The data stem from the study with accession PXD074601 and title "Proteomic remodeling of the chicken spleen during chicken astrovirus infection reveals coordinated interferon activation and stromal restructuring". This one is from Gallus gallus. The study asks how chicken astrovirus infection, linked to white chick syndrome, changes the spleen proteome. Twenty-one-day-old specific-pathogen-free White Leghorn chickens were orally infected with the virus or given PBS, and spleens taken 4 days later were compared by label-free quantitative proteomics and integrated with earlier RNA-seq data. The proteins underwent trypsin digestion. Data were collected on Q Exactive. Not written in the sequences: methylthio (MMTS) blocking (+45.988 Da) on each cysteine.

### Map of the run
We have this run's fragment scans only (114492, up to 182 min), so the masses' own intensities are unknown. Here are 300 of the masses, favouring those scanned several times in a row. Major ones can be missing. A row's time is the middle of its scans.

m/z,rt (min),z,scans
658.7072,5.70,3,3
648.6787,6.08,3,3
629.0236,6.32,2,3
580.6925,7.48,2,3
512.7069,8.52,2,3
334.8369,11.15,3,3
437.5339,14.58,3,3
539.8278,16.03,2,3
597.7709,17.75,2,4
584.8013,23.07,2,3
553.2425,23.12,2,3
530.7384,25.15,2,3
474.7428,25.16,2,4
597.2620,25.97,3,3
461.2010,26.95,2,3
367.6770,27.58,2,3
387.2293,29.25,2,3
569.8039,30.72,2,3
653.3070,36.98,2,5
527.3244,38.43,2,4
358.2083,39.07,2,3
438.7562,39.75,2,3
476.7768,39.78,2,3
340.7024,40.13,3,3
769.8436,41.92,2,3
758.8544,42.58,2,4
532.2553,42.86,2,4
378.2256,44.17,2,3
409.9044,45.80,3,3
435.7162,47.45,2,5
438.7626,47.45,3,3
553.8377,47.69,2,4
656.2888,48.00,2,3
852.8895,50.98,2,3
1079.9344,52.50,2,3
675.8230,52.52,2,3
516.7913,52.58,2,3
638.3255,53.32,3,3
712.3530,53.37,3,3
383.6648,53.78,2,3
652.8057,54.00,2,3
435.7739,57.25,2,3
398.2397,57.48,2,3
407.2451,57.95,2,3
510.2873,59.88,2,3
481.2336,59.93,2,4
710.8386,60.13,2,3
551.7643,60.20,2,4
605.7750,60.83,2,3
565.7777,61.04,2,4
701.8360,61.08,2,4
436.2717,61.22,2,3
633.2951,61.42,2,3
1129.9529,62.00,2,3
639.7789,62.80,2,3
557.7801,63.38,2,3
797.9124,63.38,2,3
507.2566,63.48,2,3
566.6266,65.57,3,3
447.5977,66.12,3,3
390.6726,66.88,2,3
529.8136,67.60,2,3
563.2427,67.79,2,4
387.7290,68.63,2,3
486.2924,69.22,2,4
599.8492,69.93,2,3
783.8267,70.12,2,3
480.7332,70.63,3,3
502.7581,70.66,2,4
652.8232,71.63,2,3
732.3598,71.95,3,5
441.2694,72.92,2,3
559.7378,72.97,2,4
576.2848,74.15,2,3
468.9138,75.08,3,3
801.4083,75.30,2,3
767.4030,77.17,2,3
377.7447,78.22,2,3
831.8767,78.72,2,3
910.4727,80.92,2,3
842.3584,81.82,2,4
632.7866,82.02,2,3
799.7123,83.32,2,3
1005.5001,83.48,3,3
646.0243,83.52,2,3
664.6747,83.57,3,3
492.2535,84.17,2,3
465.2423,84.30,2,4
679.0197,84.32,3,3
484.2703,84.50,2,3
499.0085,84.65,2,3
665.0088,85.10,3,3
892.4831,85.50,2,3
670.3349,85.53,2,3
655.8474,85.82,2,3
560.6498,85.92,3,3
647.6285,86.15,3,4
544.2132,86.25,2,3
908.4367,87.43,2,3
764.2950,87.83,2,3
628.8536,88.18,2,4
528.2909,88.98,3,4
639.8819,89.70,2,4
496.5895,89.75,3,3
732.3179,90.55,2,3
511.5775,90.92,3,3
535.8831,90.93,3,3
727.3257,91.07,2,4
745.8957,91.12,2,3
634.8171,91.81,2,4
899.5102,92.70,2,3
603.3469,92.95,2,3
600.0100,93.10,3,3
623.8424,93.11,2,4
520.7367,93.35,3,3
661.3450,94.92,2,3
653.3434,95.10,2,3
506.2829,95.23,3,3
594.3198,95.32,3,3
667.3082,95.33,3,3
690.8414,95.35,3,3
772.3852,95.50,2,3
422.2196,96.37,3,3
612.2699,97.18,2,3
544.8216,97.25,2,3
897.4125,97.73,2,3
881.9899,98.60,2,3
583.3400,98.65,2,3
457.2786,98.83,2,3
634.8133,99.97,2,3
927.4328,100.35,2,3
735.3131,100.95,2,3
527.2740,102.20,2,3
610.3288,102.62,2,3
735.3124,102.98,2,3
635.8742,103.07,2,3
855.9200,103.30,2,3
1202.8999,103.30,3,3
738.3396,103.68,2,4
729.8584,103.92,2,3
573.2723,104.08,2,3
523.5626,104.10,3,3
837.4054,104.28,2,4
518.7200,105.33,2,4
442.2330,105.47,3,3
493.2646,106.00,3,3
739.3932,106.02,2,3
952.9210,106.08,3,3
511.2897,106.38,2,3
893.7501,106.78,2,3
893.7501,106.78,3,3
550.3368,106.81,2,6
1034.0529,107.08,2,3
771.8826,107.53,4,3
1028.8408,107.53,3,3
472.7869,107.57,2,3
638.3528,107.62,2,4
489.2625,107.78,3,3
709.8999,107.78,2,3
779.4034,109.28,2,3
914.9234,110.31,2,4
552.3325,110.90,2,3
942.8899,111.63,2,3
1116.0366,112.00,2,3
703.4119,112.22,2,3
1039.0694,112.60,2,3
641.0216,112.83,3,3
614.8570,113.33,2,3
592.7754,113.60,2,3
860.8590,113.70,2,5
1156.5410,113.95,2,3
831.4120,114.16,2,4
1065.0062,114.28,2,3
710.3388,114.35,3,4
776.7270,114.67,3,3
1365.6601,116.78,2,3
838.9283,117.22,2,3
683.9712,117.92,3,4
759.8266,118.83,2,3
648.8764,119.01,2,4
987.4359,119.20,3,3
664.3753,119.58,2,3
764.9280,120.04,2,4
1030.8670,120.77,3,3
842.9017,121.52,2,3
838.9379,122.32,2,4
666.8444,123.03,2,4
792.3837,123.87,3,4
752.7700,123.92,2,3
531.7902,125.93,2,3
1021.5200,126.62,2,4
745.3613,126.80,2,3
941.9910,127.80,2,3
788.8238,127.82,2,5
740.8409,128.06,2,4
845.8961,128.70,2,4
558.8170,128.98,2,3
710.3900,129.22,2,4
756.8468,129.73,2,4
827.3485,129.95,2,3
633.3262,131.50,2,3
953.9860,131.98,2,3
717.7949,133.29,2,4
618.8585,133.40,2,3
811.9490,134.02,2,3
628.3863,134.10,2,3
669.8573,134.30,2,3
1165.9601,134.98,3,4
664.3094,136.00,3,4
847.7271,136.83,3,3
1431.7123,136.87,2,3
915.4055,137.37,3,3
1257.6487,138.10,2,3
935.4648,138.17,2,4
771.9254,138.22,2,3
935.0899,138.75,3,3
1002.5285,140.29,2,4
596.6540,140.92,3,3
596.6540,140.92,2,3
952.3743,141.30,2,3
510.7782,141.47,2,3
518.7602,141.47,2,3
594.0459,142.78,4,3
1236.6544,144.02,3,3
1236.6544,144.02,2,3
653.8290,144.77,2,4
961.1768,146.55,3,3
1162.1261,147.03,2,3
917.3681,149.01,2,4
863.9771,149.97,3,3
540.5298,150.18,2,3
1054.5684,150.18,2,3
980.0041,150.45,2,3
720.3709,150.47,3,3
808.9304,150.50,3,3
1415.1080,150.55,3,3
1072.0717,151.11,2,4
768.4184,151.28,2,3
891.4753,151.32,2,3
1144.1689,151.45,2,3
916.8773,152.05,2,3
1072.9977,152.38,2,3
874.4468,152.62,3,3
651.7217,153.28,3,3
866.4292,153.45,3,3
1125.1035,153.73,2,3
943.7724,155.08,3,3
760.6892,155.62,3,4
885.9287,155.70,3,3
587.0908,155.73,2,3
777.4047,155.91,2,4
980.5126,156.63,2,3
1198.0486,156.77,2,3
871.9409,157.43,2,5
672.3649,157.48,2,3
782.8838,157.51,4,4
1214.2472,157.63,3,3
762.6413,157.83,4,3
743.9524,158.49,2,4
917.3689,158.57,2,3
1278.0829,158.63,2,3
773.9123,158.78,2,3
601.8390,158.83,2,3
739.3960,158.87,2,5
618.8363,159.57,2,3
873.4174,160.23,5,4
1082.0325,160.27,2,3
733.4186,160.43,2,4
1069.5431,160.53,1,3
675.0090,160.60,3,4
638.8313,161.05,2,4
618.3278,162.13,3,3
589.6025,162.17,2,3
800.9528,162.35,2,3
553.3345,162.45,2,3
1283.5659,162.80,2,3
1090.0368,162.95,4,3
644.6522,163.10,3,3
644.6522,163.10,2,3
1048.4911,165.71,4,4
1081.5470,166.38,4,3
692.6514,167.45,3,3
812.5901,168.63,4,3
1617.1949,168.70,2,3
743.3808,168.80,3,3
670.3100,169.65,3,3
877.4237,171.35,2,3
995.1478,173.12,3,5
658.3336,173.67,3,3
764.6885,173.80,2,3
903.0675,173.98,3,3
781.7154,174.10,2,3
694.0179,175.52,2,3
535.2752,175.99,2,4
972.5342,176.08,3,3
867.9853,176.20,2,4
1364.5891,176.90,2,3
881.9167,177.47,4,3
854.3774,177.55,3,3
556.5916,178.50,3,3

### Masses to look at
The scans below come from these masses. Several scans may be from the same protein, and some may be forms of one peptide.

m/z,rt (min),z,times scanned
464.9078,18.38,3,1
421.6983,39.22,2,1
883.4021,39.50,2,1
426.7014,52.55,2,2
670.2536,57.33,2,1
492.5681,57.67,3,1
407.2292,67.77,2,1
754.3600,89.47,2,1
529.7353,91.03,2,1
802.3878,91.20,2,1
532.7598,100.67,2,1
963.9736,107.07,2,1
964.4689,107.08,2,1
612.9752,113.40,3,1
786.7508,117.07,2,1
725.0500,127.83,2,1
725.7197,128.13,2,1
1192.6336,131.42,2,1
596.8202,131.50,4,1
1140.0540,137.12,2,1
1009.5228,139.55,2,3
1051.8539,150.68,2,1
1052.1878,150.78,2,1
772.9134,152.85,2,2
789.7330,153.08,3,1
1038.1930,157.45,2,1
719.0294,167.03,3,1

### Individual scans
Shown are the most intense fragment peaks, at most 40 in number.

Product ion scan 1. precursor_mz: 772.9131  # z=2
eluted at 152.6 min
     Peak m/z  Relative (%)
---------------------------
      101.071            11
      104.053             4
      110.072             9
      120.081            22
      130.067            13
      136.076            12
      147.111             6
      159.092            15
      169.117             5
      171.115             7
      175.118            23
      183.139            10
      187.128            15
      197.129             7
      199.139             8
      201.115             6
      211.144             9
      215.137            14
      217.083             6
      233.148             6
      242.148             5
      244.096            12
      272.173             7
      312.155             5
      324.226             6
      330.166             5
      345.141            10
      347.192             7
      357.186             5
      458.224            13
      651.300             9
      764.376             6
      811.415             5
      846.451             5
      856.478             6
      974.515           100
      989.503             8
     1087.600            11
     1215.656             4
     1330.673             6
Assignments: 175.118: y1+ +R | 651.300: y5+ | 764.376: y6+ +I | 974.515: y8+ +PL | 1087.600: y9+ +L | 1215.656: y10+ +Q | 1330.673: y11+ +D | 215.137: b2+ +LT | 330.166: b3+ +D | 458.224: b4+ +Q | 197.129: b2-H2O+ | 312.155: b3-H2O+ | 211.144: int LP | 217.083: int TD | 242.148: int QL | 324.226: int LPL | 345.141: int TDQ | 101.071: immonium Q
Rank 1: LTDQLPLIIVCDR
Confidence in the match: near certain
Lower-ranked matches: none

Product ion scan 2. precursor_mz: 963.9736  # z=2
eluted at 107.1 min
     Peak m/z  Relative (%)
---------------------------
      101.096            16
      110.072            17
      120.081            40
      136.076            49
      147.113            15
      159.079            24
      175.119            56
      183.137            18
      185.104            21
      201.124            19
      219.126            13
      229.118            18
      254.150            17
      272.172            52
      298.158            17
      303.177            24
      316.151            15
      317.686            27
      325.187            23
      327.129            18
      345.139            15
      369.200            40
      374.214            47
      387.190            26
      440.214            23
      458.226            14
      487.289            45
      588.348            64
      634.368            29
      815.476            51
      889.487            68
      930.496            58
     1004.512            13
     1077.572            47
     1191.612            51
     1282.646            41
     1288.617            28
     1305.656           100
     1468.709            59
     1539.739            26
Assignments: 175.119: y1+ +R | 303.177: y2+ +Q | 374.214: y3+ +A | 588.348: y5+ +TL | 815.476: y7+ +NI | 930.496: y8+ +D | 1077.572: y9+ +F | 1191.612: y10+ +N | 1305.656: y11+ +N | 1468.709: y12+ +Y | 1539.739: y13+ +A | 159.079: b2+ +AS | 387.190: b4+ +ID | 458.226: b5+ +A | 1288.617: y11-NH3+ | 254.150: b3-H2O+ | 440.214: b5-H2O+ | 201.124: int SI | 229.118: int ID | 316.151: int SID | 120.081: immonium F | 136.076: immonium Y
Rank 1: ASIDAYNNFDNITLAQR selected as M+1
Confidence in the match: near certain
Lower-ranked matches: none

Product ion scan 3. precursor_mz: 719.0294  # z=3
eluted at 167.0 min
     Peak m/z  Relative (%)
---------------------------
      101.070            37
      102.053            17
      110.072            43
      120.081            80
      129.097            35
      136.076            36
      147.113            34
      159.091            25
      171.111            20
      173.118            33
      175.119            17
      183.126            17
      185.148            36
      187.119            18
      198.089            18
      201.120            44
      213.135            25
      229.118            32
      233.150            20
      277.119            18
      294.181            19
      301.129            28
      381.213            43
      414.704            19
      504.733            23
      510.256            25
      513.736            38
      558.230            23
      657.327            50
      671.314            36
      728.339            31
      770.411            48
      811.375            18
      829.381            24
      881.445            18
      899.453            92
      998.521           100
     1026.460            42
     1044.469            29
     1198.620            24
Assignments: 147.113: y1+ +K | 294.181: y2+ +F | 381.213: y3+ +S | 510.256: y4+ +E | 657.327: y5+ +F | 770.411: y6+ +L | 899.453: y7+ +E | 998.521: y8+ +V | 1198.620: y10+ +SL | 301.129: b2+ +YH | 558.230: b4+ +EQ | 671.314: b5+ +L | 728.339: b6+ +G | 829.381: b7+ +T | 1044.469: b9+ +QS | 881.445: y7-H2O+ | 811.375: b7-H2O+ | 1026.460: b9-H2O+ | 513.736: b9-H2O++ | 171.111: int LG | 229.118: int VE | 277.119: int FE | 101.070: immonium Q | 110.072: immonium H | 120.081: immonium F | 136.076: immonium Y
Rank 1: YHEQLGTQSLVELFESFK
Confidence in the match: near certain
Lower-ranked matches: none

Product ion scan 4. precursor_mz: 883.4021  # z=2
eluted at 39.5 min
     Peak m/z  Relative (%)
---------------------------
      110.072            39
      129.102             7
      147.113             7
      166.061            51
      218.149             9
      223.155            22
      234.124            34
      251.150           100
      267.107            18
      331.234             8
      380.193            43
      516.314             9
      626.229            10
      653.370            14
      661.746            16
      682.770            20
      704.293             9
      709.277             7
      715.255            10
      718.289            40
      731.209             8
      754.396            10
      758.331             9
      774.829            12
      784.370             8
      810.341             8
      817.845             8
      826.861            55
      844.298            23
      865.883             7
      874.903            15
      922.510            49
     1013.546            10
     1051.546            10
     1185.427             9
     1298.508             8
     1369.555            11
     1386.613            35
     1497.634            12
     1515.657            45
Assignments: 147.113: y1+ +K | 218.149: y2+ +A | 331.234: y3+ +L | 516.314: y5+ +NA | 653.370: y6+ +H | 922.510: y9+ +PAT | 1051.546: y10+ +E | 1386.613: y13+ +GCE | 1515.657: y14+ +E | 758.331: y14++ | 826.861: y15++ +H | 251.150: b2+ +IH | 380.193: b3+ +E | 715.255: b6+ +GCE | 844.298: b7+ +E | 682.770: b12++ | 718.289: b13++ +A | 774.829: b14++ +L | 129.102: y1-H2O+ | 1497.634: y14-H2O+ | 223.155: a2+ | 267.107: int HE | 110.072: immonium H
Rank 1: IHEGCEEPATHNALAK
Confidence in the match: near certain
Lower-ranked matches: none

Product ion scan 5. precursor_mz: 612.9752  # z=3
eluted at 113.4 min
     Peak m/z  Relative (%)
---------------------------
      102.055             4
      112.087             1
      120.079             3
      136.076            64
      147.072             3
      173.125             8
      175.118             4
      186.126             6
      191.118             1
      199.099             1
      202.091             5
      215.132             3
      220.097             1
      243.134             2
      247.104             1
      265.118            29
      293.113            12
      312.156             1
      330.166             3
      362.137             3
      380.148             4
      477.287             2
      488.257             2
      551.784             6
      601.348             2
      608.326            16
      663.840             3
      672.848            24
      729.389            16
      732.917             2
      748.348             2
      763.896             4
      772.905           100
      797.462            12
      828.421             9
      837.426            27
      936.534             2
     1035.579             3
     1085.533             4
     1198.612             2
Assignments: 175.118: y1+ +R | 488.257: y4+ +QQG | 601.348: y5+ +L | 797.462: y7+ +PV | 477.287: y8++ +R | 551.784: y9++ +C | 608.326: y10++ +L | 672.848: y11++ +E | 729.389: y12++ +L | 772.905: y13++ +S | 837.426: y14++ +E | 293.113: b2+ +YE | 380.148: b3+ +S | 936.534: y8-NH3+ | 1085.533: y9-NH3+ | 1198.612: y10-NH3+ | 663.840: y11-H2O++ | 763.896: y13-H2O++ | 828.421: y14-H2O++ | 362.137: b3-H2O+ | 265.118: a2+ | 243.134: int LE | 312.156: int ESL-H2O | 330.166: int ESL | 102.055: immonium E | 112.087: immonium R-NH3 | 136.076: immonium Y
Rank 1: YESLELCRPVLQQGR
Confidence in the match: near certain
Lower-ranked matches: none

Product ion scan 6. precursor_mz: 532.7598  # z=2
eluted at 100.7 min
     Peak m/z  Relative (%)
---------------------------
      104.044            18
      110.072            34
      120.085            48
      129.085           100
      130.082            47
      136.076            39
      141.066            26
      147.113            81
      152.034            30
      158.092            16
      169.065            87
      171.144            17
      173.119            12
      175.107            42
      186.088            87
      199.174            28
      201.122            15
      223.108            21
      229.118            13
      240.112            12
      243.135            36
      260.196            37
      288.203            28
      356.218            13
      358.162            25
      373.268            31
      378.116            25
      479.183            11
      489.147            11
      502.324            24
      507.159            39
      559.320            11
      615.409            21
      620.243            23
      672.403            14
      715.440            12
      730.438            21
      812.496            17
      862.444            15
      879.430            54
Assignments: 147.113: y1+ +K | 260.196: y2+ +I | 502.324: y4+ +EL | 615.409: y5+ +L | 730.438: y6+ +D | 879.430: y7+ +C | 186.088: b2+ +GQ | 158.092: a2+ | 356.218: int LEL | 358.162: int DLE | 378.116: int CDL | 507.159: int CDLE
Rank 1: GQCDLELIK
Confidence in the match: near certain
Lower-ranked matches: none

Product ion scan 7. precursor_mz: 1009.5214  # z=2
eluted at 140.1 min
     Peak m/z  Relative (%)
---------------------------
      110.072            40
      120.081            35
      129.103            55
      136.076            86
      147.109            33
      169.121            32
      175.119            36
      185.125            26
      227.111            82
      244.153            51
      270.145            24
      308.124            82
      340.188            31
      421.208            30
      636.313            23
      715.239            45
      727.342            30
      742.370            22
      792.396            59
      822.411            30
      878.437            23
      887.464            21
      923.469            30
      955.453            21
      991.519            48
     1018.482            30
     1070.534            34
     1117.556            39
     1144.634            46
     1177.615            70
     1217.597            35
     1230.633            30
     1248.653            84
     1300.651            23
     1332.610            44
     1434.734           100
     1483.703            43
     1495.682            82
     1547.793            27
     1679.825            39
Assignments: 175.119: y1+ +R | 636.313: y5+ | 878.437: y7+ +LE | 991.519: y8+ +L | 1177.615: y10+ +SV | 1248.653: y11+ +A | 1434.734: y12+ +W | 1547.793: y13+ +L | 887.464: y15++ +PE | 1230.633: y11-H2O+ | 822.411: b7-H2O+ | 340.188: int PEL | 136.076: immonium Y
Rank 1: KDPELWASVLLESNPYR selected as M+1
Confidence in the match: near certain
Lower-ranked matches: none

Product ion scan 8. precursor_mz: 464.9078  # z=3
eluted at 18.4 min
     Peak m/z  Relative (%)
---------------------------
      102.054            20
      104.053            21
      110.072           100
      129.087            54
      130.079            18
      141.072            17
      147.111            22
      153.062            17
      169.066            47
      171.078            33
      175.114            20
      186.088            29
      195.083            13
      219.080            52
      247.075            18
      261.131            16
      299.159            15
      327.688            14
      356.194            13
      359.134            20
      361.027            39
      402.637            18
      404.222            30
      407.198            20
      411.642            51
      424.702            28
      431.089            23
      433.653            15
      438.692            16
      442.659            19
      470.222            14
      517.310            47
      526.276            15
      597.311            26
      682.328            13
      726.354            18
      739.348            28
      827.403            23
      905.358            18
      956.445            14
Assignments: 404.222: y3+ +QTR | 517.310: y4+ +L | 327.688: y5++ +H | 356.194: y6++ +G | 682.328: b6+ | 739.348: b7+ +G | 102.054: immonium E | 110.072: immonium H
Rank 1: NNRPAEGHLQTR
Confidence in the match: very likely
Lower-ranked matches: none

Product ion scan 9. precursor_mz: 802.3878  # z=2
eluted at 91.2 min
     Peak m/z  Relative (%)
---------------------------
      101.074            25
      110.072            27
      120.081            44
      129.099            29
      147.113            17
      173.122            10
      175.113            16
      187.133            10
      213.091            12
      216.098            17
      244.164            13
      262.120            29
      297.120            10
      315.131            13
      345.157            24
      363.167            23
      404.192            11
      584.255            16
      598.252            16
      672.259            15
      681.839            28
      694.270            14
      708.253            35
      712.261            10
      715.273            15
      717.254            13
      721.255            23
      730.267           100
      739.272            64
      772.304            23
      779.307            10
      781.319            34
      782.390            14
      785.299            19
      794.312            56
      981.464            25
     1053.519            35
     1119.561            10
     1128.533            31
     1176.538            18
Assignments: 147.113: y1+ +K | 981.464: y10+ | 1128.533: y11+ +F | 262.120: b2+ +FN | 363.167: b3+ +T | 345.157: b3-H2O+ | 404.192: int FAQG | 120.081: immonium F
Rank 1: FNTLFAQGSYADAAK
Confidence in the match: very likely
Lower-ranked matches: none

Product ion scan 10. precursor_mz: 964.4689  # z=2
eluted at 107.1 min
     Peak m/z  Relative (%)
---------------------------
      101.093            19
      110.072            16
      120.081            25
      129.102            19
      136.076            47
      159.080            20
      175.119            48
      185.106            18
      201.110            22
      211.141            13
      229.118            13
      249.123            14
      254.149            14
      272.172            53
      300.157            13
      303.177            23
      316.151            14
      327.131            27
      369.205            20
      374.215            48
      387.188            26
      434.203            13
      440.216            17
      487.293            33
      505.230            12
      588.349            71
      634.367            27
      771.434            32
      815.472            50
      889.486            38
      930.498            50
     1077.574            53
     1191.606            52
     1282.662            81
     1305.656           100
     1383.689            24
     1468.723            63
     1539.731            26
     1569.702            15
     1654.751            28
Assignments: 175.119: y1+ +R | 303.177: y2+ +Q | 374.215: y3+ +A | 487.293: y4+ +L | 588.349: y5+ +T | 815.472: y7+ +NI | 930.498: y8+ +D | 1077.574: y9+ +F | 1191.606: y10+ +N | 1305.656: y11+ +N | 1468.723: y12+ +Y | 1539.731: y13+ +A | 1654.751: y14+ +D | 387.188: b4+ | 254.149: b3-H2O+ | 440.216: b5-H2O+ | 229.118: int ID | 300.157: int IDA | 316.151: int SID | 120.081: immonium F | 136.076: immonium Y
Rank 1: ASIDAYNNFDNITLAQR selected as M+2
Confidence in the match: near certain
Lower-ranked matches: none

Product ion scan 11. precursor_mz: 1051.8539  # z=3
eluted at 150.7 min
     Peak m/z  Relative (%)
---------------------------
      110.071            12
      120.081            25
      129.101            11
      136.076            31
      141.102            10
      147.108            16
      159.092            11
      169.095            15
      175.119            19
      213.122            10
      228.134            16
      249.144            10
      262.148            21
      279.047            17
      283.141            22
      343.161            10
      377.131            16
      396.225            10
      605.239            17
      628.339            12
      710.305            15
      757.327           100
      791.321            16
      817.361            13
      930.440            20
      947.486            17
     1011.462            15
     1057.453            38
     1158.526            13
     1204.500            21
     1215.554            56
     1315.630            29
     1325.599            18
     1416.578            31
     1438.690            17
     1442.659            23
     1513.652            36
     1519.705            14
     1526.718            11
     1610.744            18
Assignments: 710.305: y6+ | 1011.462: y9+ +STL | 1158.526: y10+ +F | 1215.554: y11+ +G | 1442.659: y13+ +NI | 1610.744: y15+ +PA | 817.361: b6+ | 930.440: b7+ +L | 1315.630: b11+ | 129.101: y1-H2O+ | 283.141: int NPA | 396.225: int INPA | 110.071: immonium H | 120.081: immonium F
Rank 1: FQEHFQLQSLGINPANIGFSTLTMESDK selected as M+1
Confidence in the match: very likely
Lower-ranked matches: none

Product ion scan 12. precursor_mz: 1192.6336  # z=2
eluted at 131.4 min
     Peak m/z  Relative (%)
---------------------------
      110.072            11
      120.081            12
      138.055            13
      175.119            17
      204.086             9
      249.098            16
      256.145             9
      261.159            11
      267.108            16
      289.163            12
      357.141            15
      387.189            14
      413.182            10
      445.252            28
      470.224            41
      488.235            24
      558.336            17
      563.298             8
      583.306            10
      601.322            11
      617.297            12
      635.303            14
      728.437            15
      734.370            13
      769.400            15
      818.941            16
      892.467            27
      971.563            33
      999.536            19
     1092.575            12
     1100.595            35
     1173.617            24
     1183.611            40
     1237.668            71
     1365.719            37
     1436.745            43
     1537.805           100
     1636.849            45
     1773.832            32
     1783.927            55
Assignments: 175.119: y1+ +R | 289.163: y2+ +N | 445.252: y4+ +GV | 558.336: y5+ +I | 728.437: y7+ +GI | 971.563: y10+ +ATA | 1100.595: y11+ +E | 1237.668: y12+ +H | 1365.719: y13+ +Q | 1436.745: y14+ +A | 1537.805: y15+ +T | 769.400: y15++ | 1636.849: y16+ +V | 818.941: y16++ | 1783.927: y17+ +F | 892.467: y17++ | 999.536: y19++ +TI | 1092.575: y21++ +GE | 387.189: b4+ | 488.235: b5+ +T | 601.322: b6+ +I | 470.224: b5-H2O+ | 583.306: b6-H2O+ | 734.370: b14-NH3++ | 1183.611: parent-H2O++ | 249.098: int HE-H2O | 261.159: int IF | 267.108: int HE | 110.072: immonium H | 120.081: immonium F
Rank 1: ISGETIFVTAQHEATAGIIGVNR
Confidence in the match: near certain
Lower-ranked matches: none

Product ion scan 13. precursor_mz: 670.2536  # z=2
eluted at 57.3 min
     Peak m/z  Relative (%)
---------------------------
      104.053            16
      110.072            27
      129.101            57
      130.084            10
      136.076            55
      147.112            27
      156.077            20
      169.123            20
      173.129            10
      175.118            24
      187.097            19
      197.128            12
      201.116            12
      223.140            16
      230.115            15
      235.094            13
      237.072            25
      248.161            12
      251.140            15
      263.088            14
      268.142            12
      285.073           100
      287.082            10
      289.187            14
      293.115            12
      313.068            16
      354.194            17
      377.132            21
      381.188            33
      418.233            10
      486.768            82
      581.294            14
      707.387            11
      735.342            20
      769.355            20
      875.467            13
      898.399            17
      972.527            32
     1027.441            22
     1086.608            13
Assignments: 147.112: y1+ +K | 289.187: y3+ +AA | 418.233: y4+ +E | 581.294: y5+ +Y | 769.355: y7+ +GM | 898.399: y8+ +E | 1027.441: y9+ +E | 313.068: b2+ +CY | 129.101: y1-H2O+ | 130.084: y1-NH3+ | 285.073: a2+ | 104.053: immonium M | 136.076: immonium Y
Rank 1: CYEEGMYEAAK
Confidence in the match: near certain
Lower-ranked matches: none

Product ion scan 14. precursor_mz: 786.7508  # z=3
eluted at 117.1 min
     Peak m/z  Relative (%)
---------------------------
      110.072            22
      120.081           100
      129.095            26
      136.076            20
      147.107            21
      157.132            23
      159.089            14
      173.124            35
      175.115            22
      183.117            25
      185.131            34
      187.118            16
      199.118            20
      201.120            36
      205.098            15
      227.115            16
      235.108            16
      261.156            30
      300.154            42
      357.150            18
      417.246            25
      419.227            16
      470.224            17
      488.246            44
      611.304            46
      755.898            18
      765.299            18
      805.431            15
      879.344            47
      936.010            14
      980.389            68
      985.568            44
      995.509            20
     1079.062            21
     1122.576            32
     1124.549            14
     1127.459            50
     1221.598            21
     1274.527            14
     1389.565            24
Assignments: 261.156: y2+ +NK | 417.246: y4+ +GV | 985.568: y10+ | 755.898: y15++ | 805.431: y16++ +V | 1079.062: y21++ | 1122.576: y22++ +S | 201.120: b2+ +IS | 470.224: b5-H2O+ | 419.227: int FVTA | 110.072: immonium H | 120.081: immonium F
Rank 1: ISADTIFVTASHEPTSGIIGVNK selected as M+1
Confidence in the match: very likely
Lower-ranked matches: none

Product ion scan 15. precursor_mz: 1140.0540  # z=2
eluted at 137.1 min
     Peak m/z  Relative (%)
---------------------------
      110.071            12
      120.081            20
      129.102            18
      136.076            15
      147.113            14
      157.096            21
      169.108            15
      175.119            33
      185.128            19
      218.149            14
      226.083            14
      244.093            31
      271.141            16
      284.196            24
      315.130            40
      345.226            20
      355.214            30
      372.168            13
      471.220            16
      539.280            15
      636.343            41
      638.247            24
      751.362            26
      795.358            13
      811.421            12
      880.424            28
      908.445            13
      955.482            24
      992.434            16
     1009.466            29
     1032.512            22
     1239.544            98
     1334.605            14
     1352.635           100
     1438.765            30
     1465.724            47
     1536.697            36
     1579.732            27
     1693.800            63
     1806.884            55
Assignments: 175.119: y1+ +R | 345.226: y3+ +GL | 636.343: y5+ +YQ | 751.362: y6+ +D | 880.424: y7+ +E | 1009.466: y8+ +E | 1239.544: y10+ +TE | 1352.635: y11+ +L | 1465.724: y12+ +L | 1579.732: y13+ +N | 1693.800: y14+ +N | 1806.884: y15+ +L | 157.096: b2+ +GV | 271.141: b3+ +N | 471.220: b5+ +EA | 992.434: y8-NH3+ | 1334.605: y11-H2O+ | 795.358: b8-NH3+ | 908.445: b9-NH3+ | 129.102: a2+ | 185.128: int AL | 226.083: int NE-H2O | 244.093: int NE | 315.130: int NEA | 136.076: immonium Y
Rank 1: GVNEALNNLLTEEEDYQGLR selected as M+2
Confidence in the match: near certain
Lower-ranked matches: none

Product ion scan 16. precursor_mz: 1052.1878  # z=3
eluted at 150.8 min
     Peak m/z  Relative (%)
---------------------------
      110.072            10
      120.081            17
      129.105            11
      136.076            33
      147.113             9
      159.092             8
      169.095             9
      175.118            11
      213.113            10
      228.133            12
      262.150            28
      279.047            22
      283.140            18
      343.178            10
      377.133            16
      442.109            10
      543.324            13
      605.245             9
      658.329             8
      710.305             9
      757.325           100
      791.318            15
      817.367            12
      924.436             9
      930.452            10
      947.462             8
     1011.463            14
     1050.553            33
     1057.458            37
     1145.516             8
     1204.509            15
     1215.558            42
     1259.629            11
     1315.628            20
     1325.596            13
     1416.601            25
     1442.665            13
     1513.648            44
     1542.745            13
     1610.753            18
Assignments: 147.113: y1+ +K | 710.305: y6+ | 924.436: y8+ +TL | 1011.463: y9+ +S | 1215.558: y11+ +GF | 1442.665: y13+ +NI | 1610.753: y15+ +PA | 817.367: b6+ | 930.452: b7+ +L | 1145.516: b9+ +QS | 1315.628: b11+ +LG | 658.329: b11++ | 1542.745: b13+ +IN | 283.140: int NPA | 110.072: immonium H | 120.081: immonium F
Rank 1: FQEHFQLQSLGINPANIGFSTLTMESDK selected as M+2
Confidence in the match: very likely
Lower-ranked matches: none

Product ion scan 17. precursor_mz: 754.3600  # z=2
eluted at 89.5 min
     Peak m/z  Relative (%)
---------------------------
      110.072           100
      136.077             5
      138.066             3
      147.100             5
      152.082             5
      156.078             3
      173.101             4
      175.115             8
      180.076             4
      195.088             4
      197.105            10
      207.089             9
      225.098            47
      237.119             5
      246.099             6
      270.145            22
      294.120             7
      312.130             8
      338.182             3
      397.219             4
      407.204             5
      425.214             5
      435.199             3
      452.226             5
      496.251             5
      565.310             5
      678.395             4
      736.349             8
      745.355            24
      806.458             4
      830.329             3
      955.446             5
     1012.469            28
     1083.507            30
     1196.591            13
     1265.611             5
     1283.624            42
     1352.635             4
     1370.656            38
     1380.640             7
Assignments: 338.182: y2+ +YR | 452.226: y3+ +N | 565.310: y4+ +I | 678.395: y5+ +I | 806.458: y6+ +Q | 955.446: y7+ +C | 1012.469: y8+ +G | 1083.507: y9+ +A | 1196.591: y10+ +L | 1283.624: y11+ +S | 1370.656: y12+ +S | 225.098: b2+ +HS | 312.130: b3+ +S | 425.214: b4+ +L | 496.251: b5+ +A | 830.329: b8+ +GCQ | 435.199: y3-NH3+ | 1265.611: y11-H2O+ | 1352.635: y12-H2O+ | 207.089: b2-H2O+ | 294.120: b3-H2O+ | 407.204: b4-H2O+ | 197.105: a2+ | 397.219: a4+ | 745.355: parent-H2O++ | 110.072: immonium H | 136.077: immonium Y
Rank 1: HSSLAGCQIINYR
Confidence in the match: near certain
Lower-ranked matches: none

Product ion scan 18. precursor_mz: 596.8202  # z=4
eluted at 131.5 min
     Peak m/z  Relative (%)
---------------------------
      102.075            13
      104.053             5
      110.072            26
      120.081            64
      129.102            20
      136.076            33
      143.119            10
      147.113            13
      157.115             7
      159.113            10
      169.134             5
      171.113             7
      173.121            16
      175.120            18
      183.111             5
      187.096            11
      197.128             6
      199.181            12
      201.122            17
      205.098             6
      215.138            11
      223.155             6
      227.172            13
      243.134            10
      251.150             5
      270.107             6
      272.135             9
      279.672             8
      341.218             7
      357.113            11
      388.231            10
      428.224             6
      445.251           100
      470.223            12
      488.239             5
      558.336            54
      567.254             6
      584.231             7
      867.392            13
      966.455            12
Same neutral mass as scan 12, in a different charge state and at about the same time. The peaks in common include that scan's b5+, y1+, y4+ and y5+.
Assignments: 175.120: y1+ +R | 388.231: y3+ +VN | 445.251: y4+ +G | 558.336: y5+ +I | 279.672: y5++ | 201.122: b2+ +IS | 488.239: b5+ +GET | 272.135: y2-NH3+ | 428.224: y4-NH3+ | 183.111: b2-H2O+ | 470.223: b5-H2O+ | 143.119: int GI-CO | 171.113: int GI | 197.128: int TI-H2O | 215.138: int TI | 341.218: int GIIG | 110.072: immonium H | 120.081: immonium F
Rank 1: ISGETIFVTAQHEATAGIIGVNR
Confidence in the match: very likely
Lower-ranked matches: none

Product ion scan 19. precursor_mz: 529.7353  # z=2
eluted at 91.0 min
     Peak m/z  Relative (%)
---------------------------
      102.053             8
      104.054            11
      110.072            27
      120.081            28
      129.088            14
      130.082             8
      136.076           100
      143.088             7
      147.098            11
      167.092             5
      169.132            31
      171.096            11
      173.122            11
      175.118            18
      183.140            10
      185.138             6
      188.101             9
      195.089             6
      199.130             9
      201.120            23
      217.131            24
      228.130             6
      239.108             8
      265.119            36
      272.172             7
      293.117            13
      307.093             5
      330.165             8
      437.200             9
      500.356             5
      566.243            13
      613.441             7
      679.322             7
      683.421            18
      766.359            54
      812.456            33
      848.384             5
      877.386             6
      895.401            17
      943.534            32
Assignments: 175.118: y1+ +R | 437.200: y3+ +LC | 566.243: y4+ +E | 679.322: y5+ +L | 766.359: y6+ +S | 895.401: y7+ +E | 293.117: b2+ +YE | 307.093: y2-NH3+ | 877.386: y7-H2O+ | 265.119: a2+ | 330.165: int ESL | 136.076: immonium Y
Rank 1: YESLELCR
Confidence in the match: near certain
Lower-ranked matches: none

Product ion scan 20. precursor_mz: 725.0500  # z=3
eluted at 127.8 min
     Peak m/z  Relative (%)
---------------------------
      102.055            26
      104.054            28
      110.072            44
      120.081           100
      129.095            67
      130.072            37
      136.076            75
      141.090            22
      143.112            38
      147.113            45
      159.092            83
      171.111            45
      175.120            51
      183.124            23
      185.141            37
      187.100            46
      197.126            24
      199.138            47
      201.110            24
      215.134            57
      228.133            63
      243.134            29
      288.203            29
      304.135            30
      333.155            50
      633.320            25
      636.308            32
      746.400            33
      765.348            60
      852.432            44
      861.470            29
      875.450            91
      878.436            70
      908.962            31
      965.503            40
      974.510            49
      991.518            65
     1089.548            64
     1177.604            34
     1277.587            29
Assignments: 175.120: y1+ +R | 636.308: y5+ | 765.348: y6+ +E | 878.436: y7+ +L | 991.518: y8+ +L | 1177.604: y10+ +SV | 974.510: y8-NH3+ | 102.055: immonium E | 136.076: immonium Y | 159.092: immonium W
Rank 1: RKDPELWASVLLESNPYR
Confidence in the match: very likely
Lower-ranked matches: none
Likely also present: VAGMDVELTVEER/2 at m/z 724.36, with 171.111: b2+ | 228.133: b3+ | 633.320: y5+ | 746.400: y6+ | 875.450: y7+

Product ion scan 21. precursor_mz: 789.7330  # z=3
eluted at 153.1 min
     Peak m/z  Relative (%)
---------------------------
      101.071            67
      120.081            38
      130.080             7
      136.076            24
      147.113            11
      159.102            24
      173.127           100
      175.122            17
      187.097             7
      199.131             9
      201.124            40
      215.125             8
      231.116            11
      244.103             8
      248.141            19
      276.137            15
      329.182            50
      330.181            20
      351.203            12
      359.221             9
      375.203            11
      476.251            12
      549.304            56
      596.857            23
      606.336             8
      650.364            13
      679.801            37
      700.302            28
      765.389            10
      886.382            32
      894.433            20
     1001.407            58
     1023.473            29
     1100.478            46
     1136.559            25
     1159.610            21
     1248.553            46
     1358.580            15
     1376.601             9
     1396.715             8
Assignments: 175.122: y1+ +R | 650.364: y5+ | 765.389: y6+ +D | 894.433: y7+ +E | 1023.473: y8+ +E | 1136.559: y9+ +I | 1396.715: y11+ +FI | 101.071: immonium Q | 120.081: immonium F | 136.076: immonium Y
Rank 1: SVNESLNNLFIIEEDYQALR
Confidence in the match: very likely
Lower-ranked matches: none

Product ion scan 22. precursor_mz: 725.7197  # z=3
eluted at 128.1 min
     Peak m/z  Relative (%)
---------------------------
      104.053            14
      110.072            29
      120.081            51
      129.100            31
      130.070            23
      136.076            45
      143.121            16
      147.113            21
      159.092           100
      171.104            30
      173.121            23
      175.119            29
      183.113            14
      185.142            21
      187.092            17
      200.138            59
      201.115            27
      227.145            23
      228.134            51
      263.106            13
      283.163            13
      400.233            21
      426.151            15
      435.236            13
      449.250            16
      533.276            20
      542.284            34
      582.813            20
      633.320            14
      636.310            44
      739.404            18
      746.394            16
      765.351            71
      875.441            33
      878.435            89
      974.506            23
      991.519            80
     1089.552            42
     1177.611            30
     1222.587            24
Assignments: 175.119: y1+ +R | 435.236: y3+ +PY | 636.310: y5+ +SN | 765.351: y6+ +E | 878.435: y7+ +L | 991.519: y8+ +L | 1177.611: y10+ +SV | 400.233: b3+ +RKD | 739.404: b6+ +PEL | 542.284: b9++ +WAS | 974.506: y8-NH3+ | 533.276: b9-H2O++ | 582.813: b10-H2O++ | 136.076: immonium Y | 159.092: immonium W
Rank 1: RKDPELWASVLLESNPYR selected as M+2
Confidence in the match: near certain
Lower-ranked matches: none

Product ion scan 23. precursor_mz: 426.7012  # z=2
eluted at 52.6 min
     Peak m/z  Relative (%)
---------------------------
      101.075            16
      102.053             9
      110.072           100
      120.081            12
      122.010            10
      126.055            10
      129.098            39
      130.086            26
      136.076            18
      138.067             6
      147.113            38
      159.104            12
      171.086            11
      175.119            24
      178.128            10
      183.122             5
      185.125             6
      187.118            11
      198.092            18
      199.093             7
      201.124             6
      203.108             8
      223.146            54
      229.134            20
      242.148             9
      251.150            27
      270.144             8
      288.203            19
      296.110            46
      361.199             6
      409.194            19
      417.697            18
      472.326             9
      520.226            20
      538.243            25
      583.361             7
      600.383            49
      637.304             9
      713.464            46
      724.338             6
Assignments: 147.113: y1+ +K | 296.110: y2+ +C | 409.194: y3+ +L | 538.243: y4+ +E | 637.304: y5+ +V | 724.338: y6+ +S | 130.086: y1-NH3+ | 520.226: y4-H2O+ | 417.697: parent-H2O++
Rank 1: QSVELCK
Confidence in the match: near certain
Lower-ranked matches: none

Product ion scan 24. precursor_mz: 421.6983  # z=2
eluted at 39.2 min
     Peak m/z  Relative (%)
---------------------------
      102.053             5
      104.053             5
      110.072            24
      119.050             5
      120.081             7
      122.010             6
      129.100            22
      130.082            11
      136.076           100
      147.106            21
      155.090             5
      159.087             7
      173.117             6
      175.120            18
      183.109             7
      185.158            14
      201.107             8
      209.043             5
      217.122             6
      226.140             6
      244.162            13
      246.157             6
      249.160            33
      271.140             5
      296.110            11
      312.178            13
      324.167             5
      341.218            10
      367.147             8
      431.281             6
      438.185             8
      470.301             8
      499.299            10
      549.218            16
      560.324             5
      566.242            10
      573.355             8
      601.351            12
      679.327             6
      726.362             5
Assignments: 296.110: y2+ +CK | 367.147: y3+ +A | 438.185: y4+ +A | 566.242: y5+ +Q | 679.327: y6+ +I | 549.218: y5-NH3+ | 249.160: a2+ | 271.140: int QAA | 136.076: immonium Y
Rank 1: YIQAACK
Confidence in the match: near certain
Lower-ranked matches: none

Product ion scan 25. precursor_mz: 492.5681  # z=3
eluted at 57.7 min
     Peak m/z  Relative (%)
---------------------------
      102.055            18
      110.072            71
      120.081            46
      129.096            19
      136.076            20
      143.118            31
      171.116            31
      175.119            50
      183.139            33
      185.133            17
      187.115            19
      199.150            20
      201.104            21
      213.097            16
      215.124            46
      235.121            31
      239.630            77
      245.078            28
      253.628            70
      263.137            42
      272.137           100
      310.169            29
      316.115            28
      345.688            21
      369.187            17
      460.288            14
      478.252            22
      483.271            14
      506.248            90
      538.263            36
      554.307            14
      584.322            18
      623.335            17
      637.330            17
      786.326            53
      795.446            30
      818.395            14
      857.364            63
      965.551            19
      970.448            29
Assignments: 175.119: y1+ +R | 538.263: y4+ +AYE | 637.330: y5+ +V | 786.326: y6+ +C | 857.364: y7+ +A | 970.448: y8+ +L | 272.137: b2+ +RD | 369.187: b3+ +P | 506.248: b4+ +H | 253.628: b4++ | 310.169: b5++ +L | 345.688: b6++ +A | 478.252: a4+ | 235.121: int PH | 102.055: immonium E | 110.072: immonium H | 136.076: immonium Y
Rank 1: RDPHLACVAYER
Confidence in the match: near certain
Lower-ranked matches: none

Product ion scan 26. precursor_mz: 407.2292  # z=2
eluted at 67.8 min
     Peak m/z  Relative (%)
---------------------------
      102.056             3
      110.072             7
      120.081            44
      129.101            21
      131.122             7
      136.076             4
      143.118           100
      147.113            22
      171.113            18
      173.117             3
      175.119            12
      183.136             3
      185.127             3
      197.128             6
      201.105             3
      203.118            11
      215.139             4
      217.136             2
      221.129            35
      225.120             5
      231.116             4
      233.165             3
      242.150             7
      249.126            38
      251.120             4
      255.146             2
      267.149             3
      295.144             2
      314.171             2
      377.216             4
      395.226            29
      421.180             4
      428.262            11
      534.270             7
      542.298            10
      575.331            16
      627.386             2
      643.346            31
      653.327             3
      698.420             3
Assignments: 147.113: y1+ +K | 395.226: y3+ +FT | 542.298: y4+ +F | 643.346: y5+ +T | 171.113: b2+ +AV | 129.101: y1-H2O+ | 377.216: y3-H2O+ | 143.118: a2+ | 267.149: int FF-CO | 295.144: int FF | 120.081: immonium F
Rank 1: AVTFFTK
Confidence in the match: very likely
Lower-ranked matches: none

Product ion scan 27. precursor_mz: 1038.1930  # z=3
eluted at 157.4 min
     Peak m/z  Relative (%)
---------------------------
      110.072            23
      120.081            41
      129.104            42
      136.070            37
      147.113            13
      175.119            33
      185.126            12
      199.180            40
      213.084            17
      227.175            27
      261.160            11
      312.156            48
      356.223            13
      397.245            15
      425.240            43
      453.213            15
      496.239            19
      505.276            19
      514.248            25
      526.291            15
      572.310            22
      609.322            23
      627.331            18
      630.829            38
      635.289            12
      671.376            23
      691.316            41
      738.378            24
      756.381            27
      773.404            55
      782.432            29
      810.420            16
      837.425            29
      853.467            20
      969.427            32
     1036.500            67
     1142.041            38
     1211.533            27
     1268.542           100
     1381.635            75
Assignments: 175.119: y1+ +R | 453.213: y3+ +YD | 691.316: y5+ +TH | 969.427: y7+ +MF | 1211.533: y9+ +NQ | 1268.542: y10+ +G | 1381.635: y11+ +L | 227.175: b2+ +LL | 356.223: b3+ +E | 773.404: b14++ | 671.376: b12-H2O++ | 199.180: a2+ | 110.072: immonium H | 120.081: immonium F
Rank 1: LLEMNLIHAPQVADAILGNQMFTHYDR selected as M+2
Confidence in the match: very likely
Lower-ranked matches: none

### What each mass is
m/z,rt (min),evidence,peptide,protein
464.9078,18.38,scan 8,NNRPAEGHLQTR,a variant or close relative of CLTC
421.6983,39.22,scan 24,YIQAACK,CLTC
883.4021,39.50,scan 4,IHEGCEEPATHNALAK,CLTC
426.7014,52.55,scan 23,QSVELCK,CLTC
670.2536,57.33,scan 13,CYEEGMYEAAK,a variant or close relative of CLTC
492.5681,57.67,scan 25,RDPHLACVAYER,CLTC
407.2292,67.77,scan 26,AVTFFTK,CLTC
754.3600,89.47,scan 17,HSSLAGCQIINYR,CLTC
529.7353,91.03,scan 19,YESLELCR,CLTC
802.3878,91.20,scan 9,FNTLFAQGSYADAAK,a variant or close relative of CLTC
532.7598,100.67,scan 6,GQCDLELIK,a variant or close relative of CLTC
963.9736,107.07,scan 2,ASIDAYNNFDNITLAQR selected as M+1,a variant or close relative of CLTC
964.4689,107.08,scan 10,ASIDAYNNFDNITLAQR selected as M+2,a variant or close relative of CLTC
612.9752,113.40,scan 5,YESLELCRPVLQQGR,CLTC
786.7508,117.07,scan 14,ISADTIFVTASHEPTSGIIGVNK selected as M+1,a variant or close relative of CLTC
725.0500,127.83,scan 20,RKDPELWASVLLESNPYR,CLTC
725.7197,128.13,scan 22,RKDPELWASVLLESNPYR selected as M+2,CLTC
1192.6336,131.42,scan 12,ISGETIFVTAQHEATAGIIGVNR,CLTC
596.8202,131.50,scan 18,ISGETIFVTAQHEATAGIIGVNR,CLTC
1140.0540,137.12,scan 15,GVNEALNNLLTEEEDYQGLR selected as M+2,a variant or close relative of CLTC
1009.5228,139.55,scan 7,KDPELWASVLLESNPYR selected as M+1,CLTC
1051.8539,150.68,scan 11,FQEHFQLQSLGINPANIGFSTLTMESDK selected as M+1,a variant or close relative of CLTC
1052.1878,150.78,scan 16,FQEHFQLQSLGINPANIGFSTLTMESDK selected as M+2,a variant or close relative of CLTC
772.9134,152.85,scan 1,LTDQLPLIIVCDR,CLTC
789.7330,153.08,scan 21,SVNESLNNLFIIEEDYQALR,CLTC
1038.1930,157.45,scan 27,LLEMNLIHAPQVADAILGNQMFTHYDR selected as M+2,a variant or close relative of CLTC
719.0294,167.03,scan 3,YHEQLGTQSLVELFESFK,a variant or close relative of CLTC

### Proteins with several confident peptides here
- Scans 1, 2, 3, 4, 5, 6, 7, 8, 9, 10, 11, 12, 13, 14, 15, 16, 17, 18, 19, 20, 21, 22, 23, 24, 25, 26 and 27: 23 peptides of Clathrin heavy chain (CLTC, A0A8V1ABS2) or of its close relatives.